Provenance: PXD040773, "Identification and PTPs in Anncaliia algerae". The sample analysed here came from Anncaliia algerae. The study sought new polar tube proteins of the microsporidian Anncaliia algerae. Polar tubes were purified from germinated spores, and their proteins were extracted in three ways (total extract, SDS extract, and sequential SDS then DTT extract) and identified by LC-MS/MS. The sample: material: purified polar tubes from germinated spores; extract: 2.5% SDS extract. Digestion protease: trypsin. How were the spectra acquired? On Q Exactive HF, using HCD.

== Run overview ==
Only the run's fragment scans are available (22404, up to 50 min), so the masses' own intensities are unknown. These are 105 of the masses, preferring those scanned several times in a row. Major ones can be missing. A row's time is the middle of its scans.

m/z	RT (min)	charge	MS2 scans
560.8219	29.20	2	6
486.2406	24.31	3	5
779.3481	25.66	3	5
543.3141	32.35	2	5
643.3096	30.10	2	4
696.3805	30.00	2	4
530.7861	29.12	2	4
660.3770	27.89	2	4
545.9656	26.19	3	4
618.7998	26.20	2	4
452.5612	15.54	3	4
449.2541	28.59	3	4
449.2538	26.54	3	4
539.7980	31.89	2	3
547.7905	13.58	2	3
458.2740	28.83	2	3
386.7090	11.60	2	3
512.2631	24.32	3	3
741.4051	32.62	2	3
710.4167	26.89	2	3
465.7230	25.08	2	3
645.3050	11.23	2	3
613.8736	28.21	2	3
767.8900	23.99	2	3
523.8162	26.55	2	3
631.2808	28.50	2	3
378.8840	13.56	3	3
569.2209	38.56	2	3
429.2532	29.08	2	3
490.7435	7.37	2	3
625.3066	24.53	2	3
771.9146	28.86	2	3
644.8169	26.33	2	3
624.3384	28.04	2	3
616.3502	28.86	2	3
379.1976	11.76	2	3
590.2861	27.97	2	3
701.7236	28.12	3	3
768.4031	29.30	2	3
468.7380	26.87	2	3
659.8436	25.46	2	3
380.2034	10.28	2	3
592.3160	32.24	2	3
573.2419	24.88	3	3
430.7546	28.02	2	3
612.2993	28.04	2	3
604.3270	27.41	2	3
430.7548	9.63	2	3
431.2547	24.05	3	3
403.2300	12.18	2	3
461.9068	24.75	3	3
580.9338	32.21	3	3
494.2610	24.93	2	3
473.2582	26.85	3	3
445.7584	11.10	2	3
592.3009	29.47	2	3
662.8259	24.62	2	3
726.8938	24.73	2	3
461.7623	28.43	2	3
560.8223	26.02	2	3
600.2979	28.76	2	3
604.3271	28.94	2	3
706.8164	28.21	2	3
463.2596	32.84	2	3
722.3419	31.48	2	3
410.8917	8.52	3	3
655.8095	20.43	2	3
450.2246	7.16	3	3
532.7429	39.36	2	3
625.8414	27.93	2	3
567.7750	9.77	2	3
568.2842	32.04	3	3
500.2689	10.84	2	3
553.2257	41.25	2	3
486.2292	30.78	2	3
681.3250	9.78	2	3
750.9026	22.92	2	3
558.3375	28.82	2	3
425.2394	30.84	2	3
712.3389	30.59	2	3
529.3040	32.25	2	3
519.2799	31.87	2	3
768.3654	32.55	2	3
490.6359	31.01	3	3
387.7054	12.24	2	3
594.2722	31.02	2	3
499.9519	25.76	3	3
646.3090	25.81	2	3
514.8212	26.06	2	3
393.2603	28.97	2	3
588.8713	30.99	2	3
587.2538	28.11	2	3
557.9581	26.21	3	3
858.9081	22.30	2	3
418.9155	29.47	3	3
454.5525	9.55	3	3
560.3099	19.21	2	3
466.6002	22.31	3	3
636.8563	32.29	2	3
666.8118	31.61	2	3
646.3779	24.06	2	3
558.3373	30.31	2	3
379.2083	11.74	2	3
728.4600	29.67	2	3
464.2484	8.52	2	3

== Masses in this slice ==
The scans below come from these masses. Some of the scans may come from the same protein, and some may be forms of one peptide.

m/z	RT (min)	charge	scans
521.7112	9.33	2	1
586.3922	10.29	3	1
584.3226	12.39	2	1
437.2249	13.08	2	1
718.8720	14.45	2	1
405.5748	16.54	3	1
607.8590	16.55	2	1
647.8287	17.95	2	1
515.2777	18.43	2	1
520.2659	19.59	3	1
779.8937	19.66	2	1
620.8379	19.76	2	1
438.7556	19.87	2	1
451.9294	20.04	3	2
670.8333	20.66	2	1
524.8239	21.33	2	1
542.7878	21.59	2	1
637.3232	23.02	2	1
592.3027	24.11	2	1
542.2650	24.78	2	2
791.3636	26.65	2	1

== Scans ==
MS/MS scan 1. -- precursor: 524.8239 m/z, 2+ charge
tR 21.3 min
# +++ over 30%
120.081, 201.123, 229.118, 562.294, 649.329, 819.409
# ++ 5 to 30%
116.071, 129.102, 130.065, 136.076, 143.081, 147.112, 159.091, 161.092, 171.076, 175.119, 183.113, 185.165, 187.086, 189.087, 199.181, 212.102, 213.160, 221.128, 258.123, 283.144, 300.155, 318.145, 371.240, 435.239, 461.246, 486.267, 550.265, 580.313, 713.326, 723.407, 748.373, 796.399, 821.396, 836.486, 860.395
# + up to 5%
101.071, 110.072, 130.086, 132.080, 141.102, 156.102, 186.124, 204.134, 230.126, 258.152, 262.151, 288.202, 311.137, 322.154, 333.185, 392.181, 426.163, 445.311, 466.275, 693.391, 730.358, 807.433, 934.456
Matched peaks: y1-H2O+ = 129.102, y1-NH3+ = 130.086, imm(Y) = 136.076, y1+ = 147.112, a2+ = 185.165, b2+ = 213.160, y4+ = 445.311, y6+ = 723.407, y7+ = 836.486
Rank 1: LVIYDLGKK
Confidence in the match: probable
Protein: Ribosomal protein L10.e (H312_01170, A0A059F2J4)

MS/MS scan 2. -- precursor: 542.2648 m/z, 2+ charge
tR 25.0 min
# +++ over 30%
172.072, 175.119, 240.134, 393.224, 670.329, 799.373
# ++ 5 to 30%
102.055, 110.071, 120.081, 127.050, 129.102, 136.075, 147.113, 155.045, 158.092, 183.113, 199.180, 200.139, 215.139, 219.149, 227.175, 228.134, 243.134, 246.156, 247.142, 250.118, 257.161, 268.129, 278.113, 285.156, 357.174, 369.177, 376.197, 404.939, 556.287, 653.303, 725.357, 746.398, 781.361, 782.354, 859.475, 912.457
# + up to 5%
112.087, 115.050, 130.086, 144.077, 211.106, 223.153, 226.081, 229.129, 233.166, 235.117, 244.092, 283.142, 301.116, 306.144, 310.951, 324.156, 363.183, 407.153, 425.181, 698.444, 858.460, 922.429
Matched peaks: imm(E) = 102.055, imm(R-NH3) = 112.087, imm(F) = 120.081, imm(Y) = 136.075, a2+ = 144.077, b2-NH3+ = 155.045, y1-NH3+ = 158.092, b2+ = 172.072, y1+ = 175.119, int. NL-CO = 200.139, int. LE-CO = 215.139, int. EN-H2O = 226.081, int. NL = 228.134, y2-NH3+ = 229.129, int. LE = 243.134, int. EN = 244.092, y2+ = 246.156, int. NY-CO = 250.118, a3+ = 257.161, b3-NH3+ = 268.129, int. NY = 278.113, b3+ = 285.156, int. NLE = 357.174, y3-NH3+ = 376.197, y3+ = 393.224, int. ENY = 407.153, int. NYF = 425.181, y4+ = 556.287, y5-NH3+ = 653.303, y5+ = 670.329, y6-H2O+ = 781.361, y6-NH3+ = 782.354, y6+ = 799.373, y7+ = 912.457
Rank 1: GNLENYFAR
Confidence in the match: confident
Protein: Ribosomal protein L10.e (H312_01170, A0A059F2J4)

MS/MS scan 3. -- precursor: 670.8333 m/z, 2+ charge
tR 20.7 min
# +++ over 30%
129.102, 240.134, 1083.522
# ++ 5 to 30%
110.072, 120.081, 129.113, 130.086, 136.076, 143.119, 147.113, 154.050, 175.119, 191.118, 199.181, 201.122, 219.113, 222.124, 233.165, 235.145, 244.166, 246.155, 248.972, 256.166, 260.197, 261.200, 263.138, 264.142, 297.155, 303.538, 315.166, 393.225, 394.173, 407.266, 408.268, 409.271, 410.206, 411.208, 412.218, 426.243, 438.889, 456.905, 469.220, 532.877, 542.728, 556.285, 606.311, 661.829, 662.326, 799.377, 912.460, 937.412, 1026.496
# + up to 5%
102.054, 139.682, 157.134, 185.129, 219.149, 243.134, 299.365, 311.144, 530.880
Against scan 2, this peptide measures about 257.14 Da heavier. Shared peaks include scan 2's y1+, y2+, y3+, y4+, y6+ and y7+.
Matched peaks: a1+ = 102.054, imm(F) = 120.081, imm(R) = 129.113, imm(Y) = 136.076, y1+ = 175.119, b2-H2O+ = 240.134, y2+ = 246.155, b5-NH3++ = 263.138, b3-H2O+ = 297.155, b3+ = 315.166, y3+ = 393.225, y4+ = 556.285, y10++ = 606.311, parent-H2O++ = 661.829, parent-NH3++ = 662.326, y6+ = 799.377, y7+ = 912.460, y8+ = 1026.496, y9+ = 1083.522
Rank 1: EKGNLENYFAR
Confidence in the match: confident
Protein: Ribosomal protein L10.e (H312_01170, A0A059F2J4)

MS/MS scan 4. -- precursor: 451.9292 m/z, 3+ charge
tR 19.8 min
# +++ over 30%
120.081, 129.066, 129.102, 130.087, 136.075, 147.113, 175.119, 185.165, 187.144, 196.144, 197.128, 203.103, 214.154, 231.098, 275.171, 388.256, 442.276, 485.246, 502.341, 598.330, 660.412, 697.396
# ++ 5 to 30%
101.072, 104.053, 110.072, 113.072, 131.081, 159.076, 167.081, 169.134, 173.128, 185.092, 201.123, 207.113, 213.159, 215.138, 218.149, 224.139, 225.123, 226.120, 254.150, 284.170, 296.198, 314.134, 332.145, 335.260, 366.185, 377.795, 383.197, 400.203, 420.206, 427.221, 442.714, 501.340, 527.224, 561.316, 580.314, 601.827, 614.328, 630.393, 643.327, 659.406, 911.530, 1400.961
Matched peaks: imm(H) = 110.072, y1-H2O+ = 129.102, y1-NH3+ = 130.087, y1+ = 147.113, a2+ = 185.165, b2+ = 213.159, y2+ = 284.170, b3-H2O+ = 296.198, int. TET-H2O = 314.134, int. TET = 332.145, y4+ = 485.246, y5-H2O+ = 580.314, y5+ = 598.330, y6+ = 697.396, y8+ = 911.530
Rank 1: VLTETLVISNHK
Confidence in the match: confident
Protein: Uncharacterized protein (H312_01885, A0A059F0T1)

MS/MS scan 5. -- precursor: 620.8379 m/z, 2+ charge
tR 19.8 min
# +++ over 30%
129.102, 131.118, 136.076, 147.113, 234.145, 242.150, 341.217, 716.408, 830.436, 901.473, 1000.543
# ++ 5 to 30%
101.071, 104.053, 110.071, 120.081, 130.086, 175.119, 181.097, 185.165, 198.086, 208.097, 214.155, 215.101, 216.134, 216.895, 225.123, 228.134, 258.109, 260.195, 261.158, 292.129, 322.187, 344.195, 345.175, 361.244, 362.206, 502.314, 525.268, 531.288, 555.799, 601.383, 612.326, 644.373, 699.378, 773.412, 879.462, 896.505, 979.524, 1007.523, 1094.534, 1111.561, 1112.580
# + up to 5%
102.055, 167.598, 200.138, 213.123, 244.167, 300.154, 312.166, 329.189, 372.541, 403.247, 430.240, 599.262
Matched peaks: imm(Q) = 101.071, imm(F) = 120.081, y1-H2O+ = 129.102, y1-NH3+ = 130.086, imm(Y) = 136.076, y1+ = 147.113, y2-H2O+ = 216.134, y2+ = 234.145, y3-H2O+ = 344.195, y3-NH3+ = 345.175, y3+ = 362.206, b3+ = 403.247, b4+ = 502.314, y4+ = 525.268, b5+ = 601.383, parent-NH3++ = 612.326, b6-NH3+ = 699.378, b6+ = 716.408, b7+ = 879.462, b8+ = 1007.523
Rank 1: RFVVVDYQSK
Confidence in the match: confident
Protein: Small ribosomal subunit protein uS17 (H312_01169, A0A059F332)

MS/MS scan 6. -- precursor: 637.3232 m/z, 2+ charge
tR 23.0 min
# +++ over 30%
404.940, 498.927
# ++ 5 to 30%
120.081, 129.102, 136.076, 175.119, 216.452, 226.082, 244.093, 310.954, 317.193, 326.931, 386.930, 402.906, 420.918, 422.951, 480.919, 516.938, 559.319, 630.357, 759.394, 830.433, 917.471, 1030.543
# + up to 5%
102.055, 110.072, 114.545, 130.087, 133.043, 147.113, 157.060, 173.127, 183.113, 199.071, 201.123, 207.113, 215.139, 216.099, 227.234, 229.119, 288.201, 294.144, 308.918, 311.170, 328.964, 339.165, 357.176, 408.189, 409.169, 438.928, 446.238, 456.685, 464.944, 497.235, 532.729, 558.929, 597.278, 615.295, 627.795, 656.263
Matched peaks: a1+ = 102.055, y1+ = 175.119, a2+ = 216.099, b2-H2O+ = 226.082, b2+ = 244.093, y3+ = 317.193, b3-H2O+ = 339.165, b3+ = 357.176, y4+ = 446.238, b5-H2O+ = 497.235, y5+ = 559.319, y6+ = 630.357, y7+ = 759.394, y8+ = 830.433, y9+ = 917.471, y10+ = 1030.543
Rank 1: ENLSAEALEAAR
Confidence in the match: confident
Protein: Ribosomal protein L10.e (H312_01170, A0A059F2J4)

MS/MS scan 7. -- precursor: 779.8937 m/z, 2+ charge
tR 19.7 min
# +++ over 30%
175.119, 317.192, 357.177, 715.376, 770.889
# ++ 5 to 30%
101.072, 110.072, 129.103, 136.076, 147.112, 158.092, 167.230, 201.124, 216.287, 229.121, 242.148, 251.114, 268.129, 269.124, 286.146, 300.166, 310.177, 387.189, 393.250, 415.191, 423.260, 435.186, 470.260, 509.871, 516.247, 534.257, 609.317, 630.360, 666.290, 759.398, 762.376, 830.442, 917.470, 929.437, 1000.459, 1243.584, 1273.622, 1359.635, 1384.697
Compared with scan 6, this peptide measures about 285.14 Da heavier. Recurring here: scan 6's y1+, y3+, y6+, y7+, y8+ and y9+.
Matched peaks: y1-NH3+ = 158.092, y1+ = 175.119, int. LS = 201.124, b2-NH3+ = 269.124, b2+ = 286.146, y3-NH3+ = 300.166, y3+ = 317.192, int. ENL = 357.177, b3+ = 415.191, y6+ = 630.360, y13++ = 715.376, y7+ = 759.398, parent-H2O++ = 770.889, y8+ = 830.442, y9+ = 917.470, b8+ = 929.437, b9+ = 1000.459, y12+ = 1273.622, b13+ = 1384.697
Rank 1: ERENLSAEALEAAR
Confidence in the match: confident
Protein: Ribosomal protein L10.e (H312_01170, A0A059F2J4)

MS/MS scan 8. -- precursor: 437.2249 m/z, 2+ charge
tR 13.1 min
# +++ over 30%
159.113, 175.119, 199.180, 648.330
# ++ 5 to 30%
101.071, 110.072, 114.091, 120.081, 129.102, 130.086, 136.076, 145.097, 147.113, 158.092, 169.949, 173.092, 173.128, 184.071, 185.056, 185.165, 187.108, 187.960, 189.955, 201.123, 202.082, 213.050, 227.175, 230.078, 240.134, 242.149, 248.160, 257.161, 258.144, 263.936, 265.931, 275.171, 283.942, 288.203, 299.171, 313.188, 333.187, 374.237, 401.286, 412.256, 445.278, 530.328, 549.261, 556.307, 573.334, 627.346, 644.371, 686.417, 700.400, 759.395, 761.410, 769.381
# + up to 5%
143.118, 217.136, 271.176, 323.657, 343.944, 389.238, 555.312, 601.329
Matched peaks: y1-NH3+ = 158.092, y1+ = 175.119, a2+ = 202.082, b2-NH3+ = 213.050, b2+ = 230.078, y2-NH3+ = 271.176, y2+ = 288.203, y3+ = 401.286, y4+ = 530.328, y5-NH3+ = 627.346, y5+ = 644.371, y6+ = 759.395
Rank 1: NDNEILR
Confidence in the match: confident
Protein: Uncharacterized protein (H312_01885, A0A059F0T1)

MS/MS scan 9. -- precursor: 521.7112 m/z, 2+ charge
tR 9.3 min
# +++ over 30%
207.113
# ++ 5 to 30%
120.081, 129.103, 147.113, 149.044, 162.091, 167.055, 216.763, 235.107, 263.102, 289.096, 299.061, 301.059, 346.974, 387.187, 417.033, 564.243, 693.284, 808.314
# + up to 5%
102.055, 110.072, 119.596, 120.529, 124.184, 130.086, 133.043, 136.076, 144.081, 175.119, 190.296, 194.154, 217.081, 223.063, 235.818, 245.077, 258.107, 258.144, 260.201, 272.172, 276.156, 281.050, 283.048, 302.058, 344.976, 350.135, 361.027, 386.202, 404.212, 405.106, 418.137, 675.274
Matched peaks: imm(E) = 102.055, imm(F) = 120.081, y1-H2O+ = 129.103, y1-NH3+ = 130.086, imm(C(cam)) = 133.043, y1+ = 147.113, a2+ = 207.113, int. DE-CO = 217.081, b2+ = 235.107, int. DE = 245.077, int. QE = 258.107, y2-H2O+ = 258.144, int. FD = 263.102, y2+ = 276.156, int. C(+57.02)Q = 289.096, b3+ = 350.135, y3-H2O+ = 386.202, y3-NH3+ = 387.187, y3+ = 404.212, int. DEC(+57.02) = 405.106, int. EC(+57.02)Q = 418.137, y4+ = 564.243, y5-H2O+ = 675.274, y5+ = 693.284, y6+ = 808.314
Rank 1: SFDEC(+57.02)QEK
Confidence in the match: confident
Protein: PRA1 family protein (H312_00298, A0A059F4Z3)

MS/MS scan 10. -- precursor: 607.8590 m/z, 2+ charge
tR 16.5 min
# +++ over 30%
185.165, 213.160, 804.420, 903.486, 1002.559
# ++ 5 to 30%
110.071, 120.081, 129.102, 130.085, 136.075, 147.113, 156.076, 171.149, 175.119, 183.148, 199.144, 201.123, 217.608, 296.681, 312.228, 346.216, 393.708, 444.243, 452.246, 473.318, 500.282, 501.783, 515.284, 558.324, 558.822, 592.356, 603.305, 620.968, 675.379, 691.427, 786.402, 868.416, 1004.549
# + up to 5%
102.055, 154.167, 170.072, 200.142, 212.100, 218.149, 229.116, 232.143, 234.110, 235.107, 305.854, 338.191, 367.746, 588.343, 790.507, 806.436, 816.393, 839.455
Matched peaks: imm(E) = 102.055, int. VV-CO = 171.149, y1+ = 175.119, a2+ = 185.165, int. VV = 199.144, int. VE-CO = 201.123, b2+ = 213.160, int. VE = 229.116, y2+ = 232.143, b3+ = 312.228, y6++ = 338.191, y7-H2O++ = 393.708, int. SDKI = 444.243, y8++ = 452.246, y4+ = 473.318, y9++ = 501.783, y10++ = 558.324, y10++ isotope = 558.822, y5+ = 588.343, y6+ = 675.379, y7-H2O+ = 786.402, y7+ = 804.420, y8+ = 903.486, y9+ = 1002.559
Rank 1: VIVVESDKIGR
Confidence in the match: confident
Protein: Uncharacterized protein (H312_01885, A0A059F0T1)

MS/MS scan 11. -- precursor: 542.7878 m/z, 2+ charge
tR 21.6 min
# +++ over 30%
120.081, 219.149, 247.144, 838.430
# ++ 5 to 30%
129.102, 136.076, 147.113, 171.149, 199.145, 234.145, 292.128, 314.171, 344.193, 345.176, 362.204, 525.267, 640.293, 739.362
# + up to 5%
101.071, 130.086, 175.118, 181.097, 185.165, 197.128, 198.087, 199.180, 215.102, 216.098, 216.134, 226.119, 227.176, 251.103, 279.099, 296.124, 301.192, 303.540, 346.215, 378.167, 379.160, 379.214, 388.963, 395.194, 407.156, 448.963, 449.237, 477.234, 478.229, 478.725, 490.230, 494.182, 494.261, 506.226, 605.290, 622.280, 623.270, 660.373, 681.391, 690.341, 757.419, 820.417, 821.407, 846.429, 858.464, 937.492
Relative to scan 5, this peptide measures about 156.10 Da lighter. Shared peaks include scan 5's y1+, y2+, y3+ and y4+. Shifted by that mass: scan 5's b3+ to 247.144 (b2+ here), b4+ to 346.215 (b3+ here).
Matched peaks: imm(Q) = 101.071, imm(F) = 120.081, y1-H2O+ = 129.102, y1-NH3+ = 130.086, imm(Y) = 136.076, y1+ = 147.113, int. VV-CO = 171.149, int. QS-H2O = 198.087, int. VV = 199.145, int. VD = 215.102, int. QS = 216.098, y2-H2O+ = 216.134, a2+ = 219.149, y2+ = 234.145, b2+ = 247.144, int. DY-CO = 251.103, int. DY = 279.099, int. YQ = 292.128, int. VVD = 314.171, y3-H2O+ = 344.193, y3-NH3+ = 345.176, b3+ = 346.215, y3+ = 362.204, int. VDY = 378.167, int. YQS = 379.160, int. DYQ = 407.156, int. VVDY = 477.234, int. VDYQ = 506.226, y4+ = 525.267, y5-H2O+ = 622.280, y5-NH3+ = 623.270, y5+ = 640.293, y6+ = 739.362, y7-H2O+ = 820.417, y7-NH3+ = 821.407, y7+ = 838.430, y8+ = 937.492
Rank 1: FVVVDYQSK
Confidence in the match: confident
Protein: Small ribosomal subunit protein uS17 (H312_01169, A0A059F332)

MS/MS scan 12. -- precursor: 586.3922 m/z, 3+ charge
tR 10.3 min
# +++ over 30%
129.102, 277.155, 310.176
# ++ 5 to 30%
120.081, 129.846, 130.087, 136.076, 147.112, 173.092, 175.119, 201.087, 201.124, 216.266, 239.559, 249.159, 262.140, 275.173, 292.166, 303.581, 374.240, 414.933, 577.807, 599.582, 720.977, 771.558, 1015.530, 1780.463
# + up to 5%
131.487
Matched peaks: -
Rank 1: no reliable match

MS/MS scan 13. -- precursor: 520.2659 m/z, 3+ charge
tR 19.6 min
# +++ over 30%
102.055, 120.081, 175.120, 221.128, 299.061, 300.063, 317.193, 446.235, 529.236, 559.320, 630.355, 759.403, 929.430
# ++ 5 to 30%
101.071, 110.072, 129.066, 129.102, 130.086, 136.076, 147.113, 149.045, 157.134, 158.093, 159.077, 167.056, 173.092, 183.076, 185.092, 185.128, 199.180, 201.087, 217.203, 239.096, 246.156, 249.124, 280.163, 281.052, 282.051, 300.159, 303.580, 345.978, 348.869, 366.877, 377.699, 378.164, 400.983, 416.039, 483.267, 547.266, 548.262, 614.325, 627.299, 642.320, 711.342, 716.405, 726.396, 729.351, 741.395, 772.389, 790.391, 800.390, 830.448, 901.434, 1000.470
Same neutral mass as scan 7, in a different charge state and at about the same time. Recurring here: that scan's b8+, b9+, y1+, y3+, y6+ and y7+.
Matched peaks: a1+ = 102.055, int. AL-CO = 157.134, y1-NH3+ = 158.093, int. SA = 159.077, int. AE-CO = 173.092, y1+ = 175.120, int. AE-H2O = 183.076, int. AL = 185.128, int. AE = 201.087, y2+ = 246.156, y5++ = 280.163, y3+ = 317.193, y4+ = 446.235, b4+ = 529.236, y5+ = 559.320, a5+ = 614.325, y6+ = 630.355, b5+ = 642.320, b6-H2O+ = 711.342, b6+ = 729.351, y7-H2O+ = 741.395, y7+ = 759.403, a7+ = 772.389, b7+ = 800.390, a8+ = 901.434, b8+ = 929.430, b9+ = 1000.470
Rank 1: ERENLSAEALEAAR
Confidence in the match: confident
Protein: Ribosomal protein L10.e (H312_01170, A0A059F2J4)

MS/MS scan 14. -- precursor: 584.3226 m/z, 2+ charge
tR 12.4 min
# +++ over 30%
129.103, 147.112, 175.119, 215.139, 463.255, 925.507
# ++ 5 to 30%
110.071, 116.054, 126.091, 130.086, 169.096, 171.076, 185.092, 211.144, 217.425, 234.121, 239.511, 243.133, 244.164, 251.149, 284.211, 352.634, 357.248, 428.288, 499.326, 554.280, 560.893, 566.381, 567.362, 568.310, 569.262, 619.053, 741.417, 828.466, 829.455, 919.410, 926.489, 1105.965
Matched peaks: y1-H2O+ = 129.103, y1-NH3+ = 130.086, y1+ = 147.112, a2+ = 215.139, b2+ = 243.133, y3+ = 357.248, y4+ = 428.288, y9++ = 463.255, y5+ = 499.326, int. PSNQAA = 569.262, y7+ = 741.417, y8+ = 828.466, y9+ = 925.507
Rank 1: IEPSNQAAPIK
Confidence in the match: confident
Protein: Uncharacterized protein (H312_02034, A0A059EZX6)

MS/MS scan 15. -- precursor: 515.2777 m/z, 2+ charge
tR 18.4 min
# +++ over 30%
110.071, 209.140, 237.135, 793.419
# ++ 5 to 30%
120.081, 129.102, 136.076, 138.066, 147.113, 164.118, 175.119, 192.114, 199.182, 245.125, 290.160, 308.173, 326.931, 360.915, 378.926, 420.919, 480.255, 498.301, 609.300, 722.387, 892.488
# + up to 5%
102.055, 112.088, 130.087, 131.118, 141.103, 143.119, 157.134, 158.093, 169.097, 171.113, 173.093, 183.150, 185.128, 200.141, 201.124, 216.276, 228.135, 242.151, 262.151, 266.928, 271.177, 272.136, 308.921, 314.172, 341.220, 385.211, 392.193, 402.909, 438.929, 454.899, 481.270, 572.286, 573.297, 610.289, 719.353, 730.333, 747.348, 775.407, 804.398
Matched peaks: imm(E) = 102.055, imm(H) = 110.071, imm(R-NH3) = 112.088, imm(F) = 120.081, int. VA-CO = 143.119, int. AI-CO = 157.134, y1-NH3+ = 158.093, int. VA = 171.113, y1+ = 175.119, int. AI = 185.128, a2+ = 209.140, b2+ = 237.135, y2-NH3+ = 245.125, y2+ = 262.151, b3-H2O+ = 290.160, b3+ = 308.173, int. AIE = 314.172, int. AIEA = 385.211, y3-NH3+ = 392.193, y4+ = 480.255, y5+ = 609.300, y6+ = 722.387, y7-H2O+ = 775.407, y7+ = 793.419, y8+ = 892.488
Rank 1: HVAIEAFSR
Confidence in the match: confident
Protein: Ribosomal protein L10.e (H312_01170, A0A059F2J4)

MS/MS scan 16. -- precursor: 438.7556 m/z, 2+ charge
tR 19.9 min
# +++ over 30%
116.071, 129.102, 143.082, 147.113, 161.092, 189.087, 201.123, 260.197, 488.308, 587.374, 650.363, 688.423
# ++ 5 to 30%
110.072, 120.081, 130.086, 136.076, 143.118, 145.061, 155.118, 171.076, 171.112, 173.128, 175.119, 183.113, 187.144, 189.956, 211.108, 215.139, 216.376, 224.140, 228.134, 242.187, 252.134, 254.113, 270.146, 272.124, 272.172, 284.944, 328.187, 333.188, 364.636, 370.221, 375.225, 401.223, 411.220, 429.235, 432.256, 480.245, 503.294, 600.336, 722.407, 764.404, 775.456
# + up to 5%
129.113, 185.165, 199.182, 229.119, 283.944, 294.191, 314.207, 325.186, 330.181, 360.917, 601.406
Matched peaks: y1-H2O+ = 129.102, y1-NH3+ = 130.086, y1+ = 147.113, a2+ = 161.092, b2-H2O+ = 171.076, int. TV-CO = 173.128, int. TV-H2O = 183.113, b2+ = 189.087, int. TV = 201.123, int. LD = 229.119, y2-H2O+ = 242.187, y2+ = 260.197, b3-H2O+ = 272.124, y5++ = 294.191, int. TVL = 314.207, int. VLD = 328.187, y3+ = 375.225, int. TVLD = 429.235, y4+ = 488.308, y5+ = 587.374, y6+ = 688.423, y7+ = 775.456
Rank 1: TSTVLDLK
Confidence in the match: confident
Protein: 60S ribosomal protein L6 (H312_01443, A0A059F2H5)

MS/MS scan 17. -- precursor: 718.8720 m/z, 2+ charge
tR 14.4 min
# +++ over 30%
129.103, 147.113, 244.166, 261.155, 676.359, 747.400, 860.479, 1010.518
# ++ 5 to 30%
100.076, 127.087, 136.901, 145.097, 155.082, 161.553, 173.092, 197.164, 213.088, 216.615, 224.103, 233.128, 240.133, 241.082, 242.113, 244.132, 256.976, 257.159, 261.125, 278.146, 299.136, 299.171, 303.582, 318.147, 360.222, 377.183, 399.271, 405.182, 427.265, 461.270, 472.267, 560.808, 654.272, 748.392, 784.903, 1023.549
Matched peaks: y1-H2O+ = 129.103, a2+ = 145.097, y1+ = 147.113, b2-H2O+ = 155.082, b2+ = 173.092, int. PY-CO = 233.128, b3-H2O+ = 242.113, y2-NH3+ = 244.132, int. PY = 261.125, y2+ = 261.155, b4-H2O+ = 299.136, int. GPY = 318.147, y3+ = 360.222, y4+ = 461.270, y10++ = 560.808, y6+ = 676.359, y7+ = 747.400, y8+ = 860.479, y9+ = 1023.549
Rank 1: ATSGPYIASQTVNK
Confidence in the match: confident
Protein: Proteasome subunit beta (H312_01437, A0A059F1U6)

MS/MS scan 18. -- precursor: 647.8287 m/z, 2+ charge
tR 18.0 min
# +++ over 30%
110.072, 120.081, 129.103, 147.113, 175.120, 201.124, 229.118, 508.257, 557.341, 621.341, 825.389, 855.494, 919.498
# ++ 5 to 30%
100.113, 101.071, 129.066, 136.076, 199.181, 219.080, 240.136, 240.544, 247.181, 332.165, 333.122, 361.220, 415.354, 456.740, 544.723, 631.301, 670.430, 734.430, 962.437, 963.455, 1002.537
Matched peaks: imm(Q) = 101.071, y1+ = 175.120, a2+ = 201.124, b2+ = 229.118, int. M(+15.99)GQ = 333.122, y3+ = 361.220, y4+ = 508.257, y5-CH4SO+ = 557.341, y5+ = 621.341, y6-CH4SO+ = 670.430, y6+ = 734.430, y8+ = 919.498, y9-CH4SO+ = 1002.537
Rank 1: VEM(+15.99)GQIIM(+15.99)SVR
Confidence in the match: confident
Protein: Ribosomal protein L10.e (H312_01170, A0A059F2J4)

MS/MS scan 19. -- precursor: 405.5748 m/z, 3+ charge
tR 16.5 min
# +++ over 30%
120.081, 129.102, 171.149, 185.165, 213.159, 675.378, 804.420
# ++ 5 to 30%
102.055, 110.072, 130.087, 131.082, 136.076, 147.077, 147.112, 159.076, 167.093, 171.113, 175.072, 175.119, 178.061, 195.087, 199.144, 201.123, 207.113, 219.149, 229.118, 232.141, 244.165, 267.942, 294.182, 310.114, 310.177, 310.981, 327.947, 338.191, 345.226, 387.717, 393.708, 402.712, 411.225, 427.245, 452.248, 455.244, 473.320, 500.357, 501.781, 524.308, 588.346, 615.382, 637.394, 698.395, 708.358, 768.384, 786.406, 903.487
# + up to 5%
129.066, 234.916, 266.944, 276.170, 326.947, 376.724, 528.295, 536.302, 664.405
The same neutral mass as scan 10, in a different charge state and at about the same time. Recurring here: that scan's y4+, y5+, y6+, y6++, y7+, y8+, y8++ and y9++.
Matched peaks: imm(E) = 102.055, int. IG = 171.113, int. VV-CO = 171.149, y1+ = 175.119, a2+ = 185.165, int. VV = 199.144, int. VE-CO = 201.123, b2+ = 213.159, int. VE = 229.118, y2+ = 232.141, y6++ = 338.191, y3+ = 345.226, y7-H2O++ = 393.708, y7++ = 402.712, y8++ = 452.248, y4+ = 473.320, y9++ = 501.781, y5+ = 588.346, y6+ = 675.378, y7-H2O+ = 786.406, y7+ = 804.420, y8+ = 903.487
Rank 1: VIVVESDKIGR
Confidence in the match: confident
Protein: Uncharacterized protein (H312_01885, A0A059F0T1)

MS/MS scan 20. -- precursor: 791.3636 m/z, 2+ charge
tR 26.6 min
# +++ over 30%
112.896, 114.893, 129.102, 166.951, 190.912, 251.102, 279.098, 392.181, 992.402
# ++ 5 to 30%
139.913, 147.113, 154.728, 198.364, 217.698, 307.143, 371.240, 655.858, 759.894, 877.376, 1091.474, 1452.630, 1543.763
Matched peaks: y1-H2O+ = 129.102, y1+ = 147.113, a2+ = 251.102, b2+ = 279.098, y2+ = 307.143, b3+ = 392.181, y8+ = 877.376, y9+ = 992.402, y10+ = 1091.474
Rank 1: DYLVVDNEGNGVC(+57.02)K
Confidence in the match: confident
Protein: Uncharacterized protein (H312_02245, A0A059EZ58)

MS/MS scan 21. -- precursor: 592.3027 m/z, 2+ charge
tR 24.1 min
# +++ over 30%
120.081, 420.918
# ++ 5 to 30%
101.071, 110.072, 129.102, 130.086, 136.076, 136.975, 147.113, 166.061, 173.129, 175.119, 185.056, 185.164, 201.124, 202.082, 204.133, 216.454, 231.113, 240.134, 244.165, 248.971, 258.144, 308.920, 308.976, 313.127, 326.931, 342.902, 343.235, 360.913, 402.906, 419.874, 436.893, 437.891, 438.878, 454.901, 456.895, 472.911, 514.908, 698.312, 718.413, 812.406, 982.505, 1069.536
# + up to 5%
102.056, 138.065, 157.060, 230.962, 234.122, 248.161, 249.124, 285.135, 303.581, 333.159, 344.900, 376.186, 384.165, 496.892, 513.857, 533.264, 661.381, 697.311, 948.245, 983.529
Matched peaks: imm(E) = 102.056, imm(F) = 120.081, y1-H2O+ = 129.102, y1-NH3+ = 130.086, imm(Y) = 136.076, y1+ = 147.113, b2-NH3+ = 185.056, b2+ = 202.082, y2+ = 244.165, y3+ = 343.235, int. FVE = 376.186, y6+ = 718.413
Rank 1: SNYTFVEVPK
Confidence in the match: confident
Protein: Uncharacterized protein (H312_02245, A0A059EZ58)

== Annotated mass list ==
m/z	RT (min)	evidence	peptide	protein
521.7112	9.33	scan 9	SFDEC(+57.02)QEK	PRA1 family protein (A0A059F4Z3)
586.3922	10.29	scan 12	unknown	-
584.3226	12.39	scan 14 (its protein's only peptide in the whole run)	IEPSNQAAPIK	Uncharacterized protein (A0A059EZX6) (rests on one peptide)
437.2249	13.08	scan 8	NDNEILR	Uncharacterized protein (A0A059F0T1)
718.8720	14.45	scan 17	ATSGPYIASQTVNK	Proteasome subunit beta (A0A059F1U6)
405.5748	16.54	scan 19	VIVVESDKIGR	Uncharacterized protein (A0A059F0T1)
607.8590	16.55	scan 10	VIVVESDKIGR	Uncharacterized protein (A0A059F0T1)
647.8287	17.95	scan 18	VEM(+15.99)GQIIM(+15.99)SVR	Ribosomal protein L10.e (A0A059F2J4)
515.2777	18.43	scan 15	HVAIEAFSR	Ribosomal protein L10.e (A0A059F2J4)
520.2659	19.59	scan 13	ERENLSAEALEAAR	Ribosomal protein L10.e (A0A059F2J4)
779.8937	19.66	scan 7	ERENLSAEALEAAR	Ribosomal protein L10.e (A0A059F2J4)
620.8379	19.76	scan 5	RFVVVDYQSK	Small ribosomal subunit protein uS17 (A0A059F332)
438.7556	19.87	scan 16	TSTVLDLK	60S ribosomal protein L6 (A0A059F2H5)
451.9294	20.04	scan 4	VLTETLVISNHK	Uncharacterized protein (A0A059F0T1)
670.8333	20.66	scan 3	EKGNLENYFAR	Ribosomal protein L10.e (A0A059F2J4)
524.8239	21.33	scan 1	LVIYDLGKK	Ribosomal protein L10.e (A0A059F2J4)
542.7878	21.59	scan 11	FVVVDYQSK	Small ribosomal subunit protein uS17 (A0A059F332)
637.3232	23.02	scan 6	ENLSAEALEAAR	Ribosomal protein L10.e (A0A059F2J4)
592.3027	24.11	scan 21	SNYTFVEVPK	Uncharacterized protein (A0A059EZ58)
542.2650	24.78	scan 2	GNLENYFAR	Ribosomal protein L10.e (A0A059F2J4)
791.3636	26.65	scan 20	DYLVVDNEGNGVC(+57.02)K	Uncharacterized protein (A0A059EZ58)

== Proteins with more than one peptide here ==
- Scans 1, 2, 3, 6, 7, 13, 15 and 18: 7 peptides of Ribosomal protein L10.e (H312_01170, A0A059F2J4). These scans cover residues 31-39, 56-69, 129-139, 146-154 and 202-212 of its 217 residues.
- Scans 4, 8, 10 and 19: 3 peptides of Uncharacterized protein (H312_01885, A0A059F0T1). These scans cover residues 6-17, 50-56 and 77-87 of its 323 residues.
- Scans 5 and 11: 2 peptides of Small ribosomal subunit protein uS17 (H312_01169, A0A059F332). These scans cover residues 132-141 of its 154 residues.
- Scans 20 and 21: 2 peptides of Uncharacterized protein (H312_02245, A0A059EZ58). These scans cover residues 23-36 and 64-73 of its 267 residues.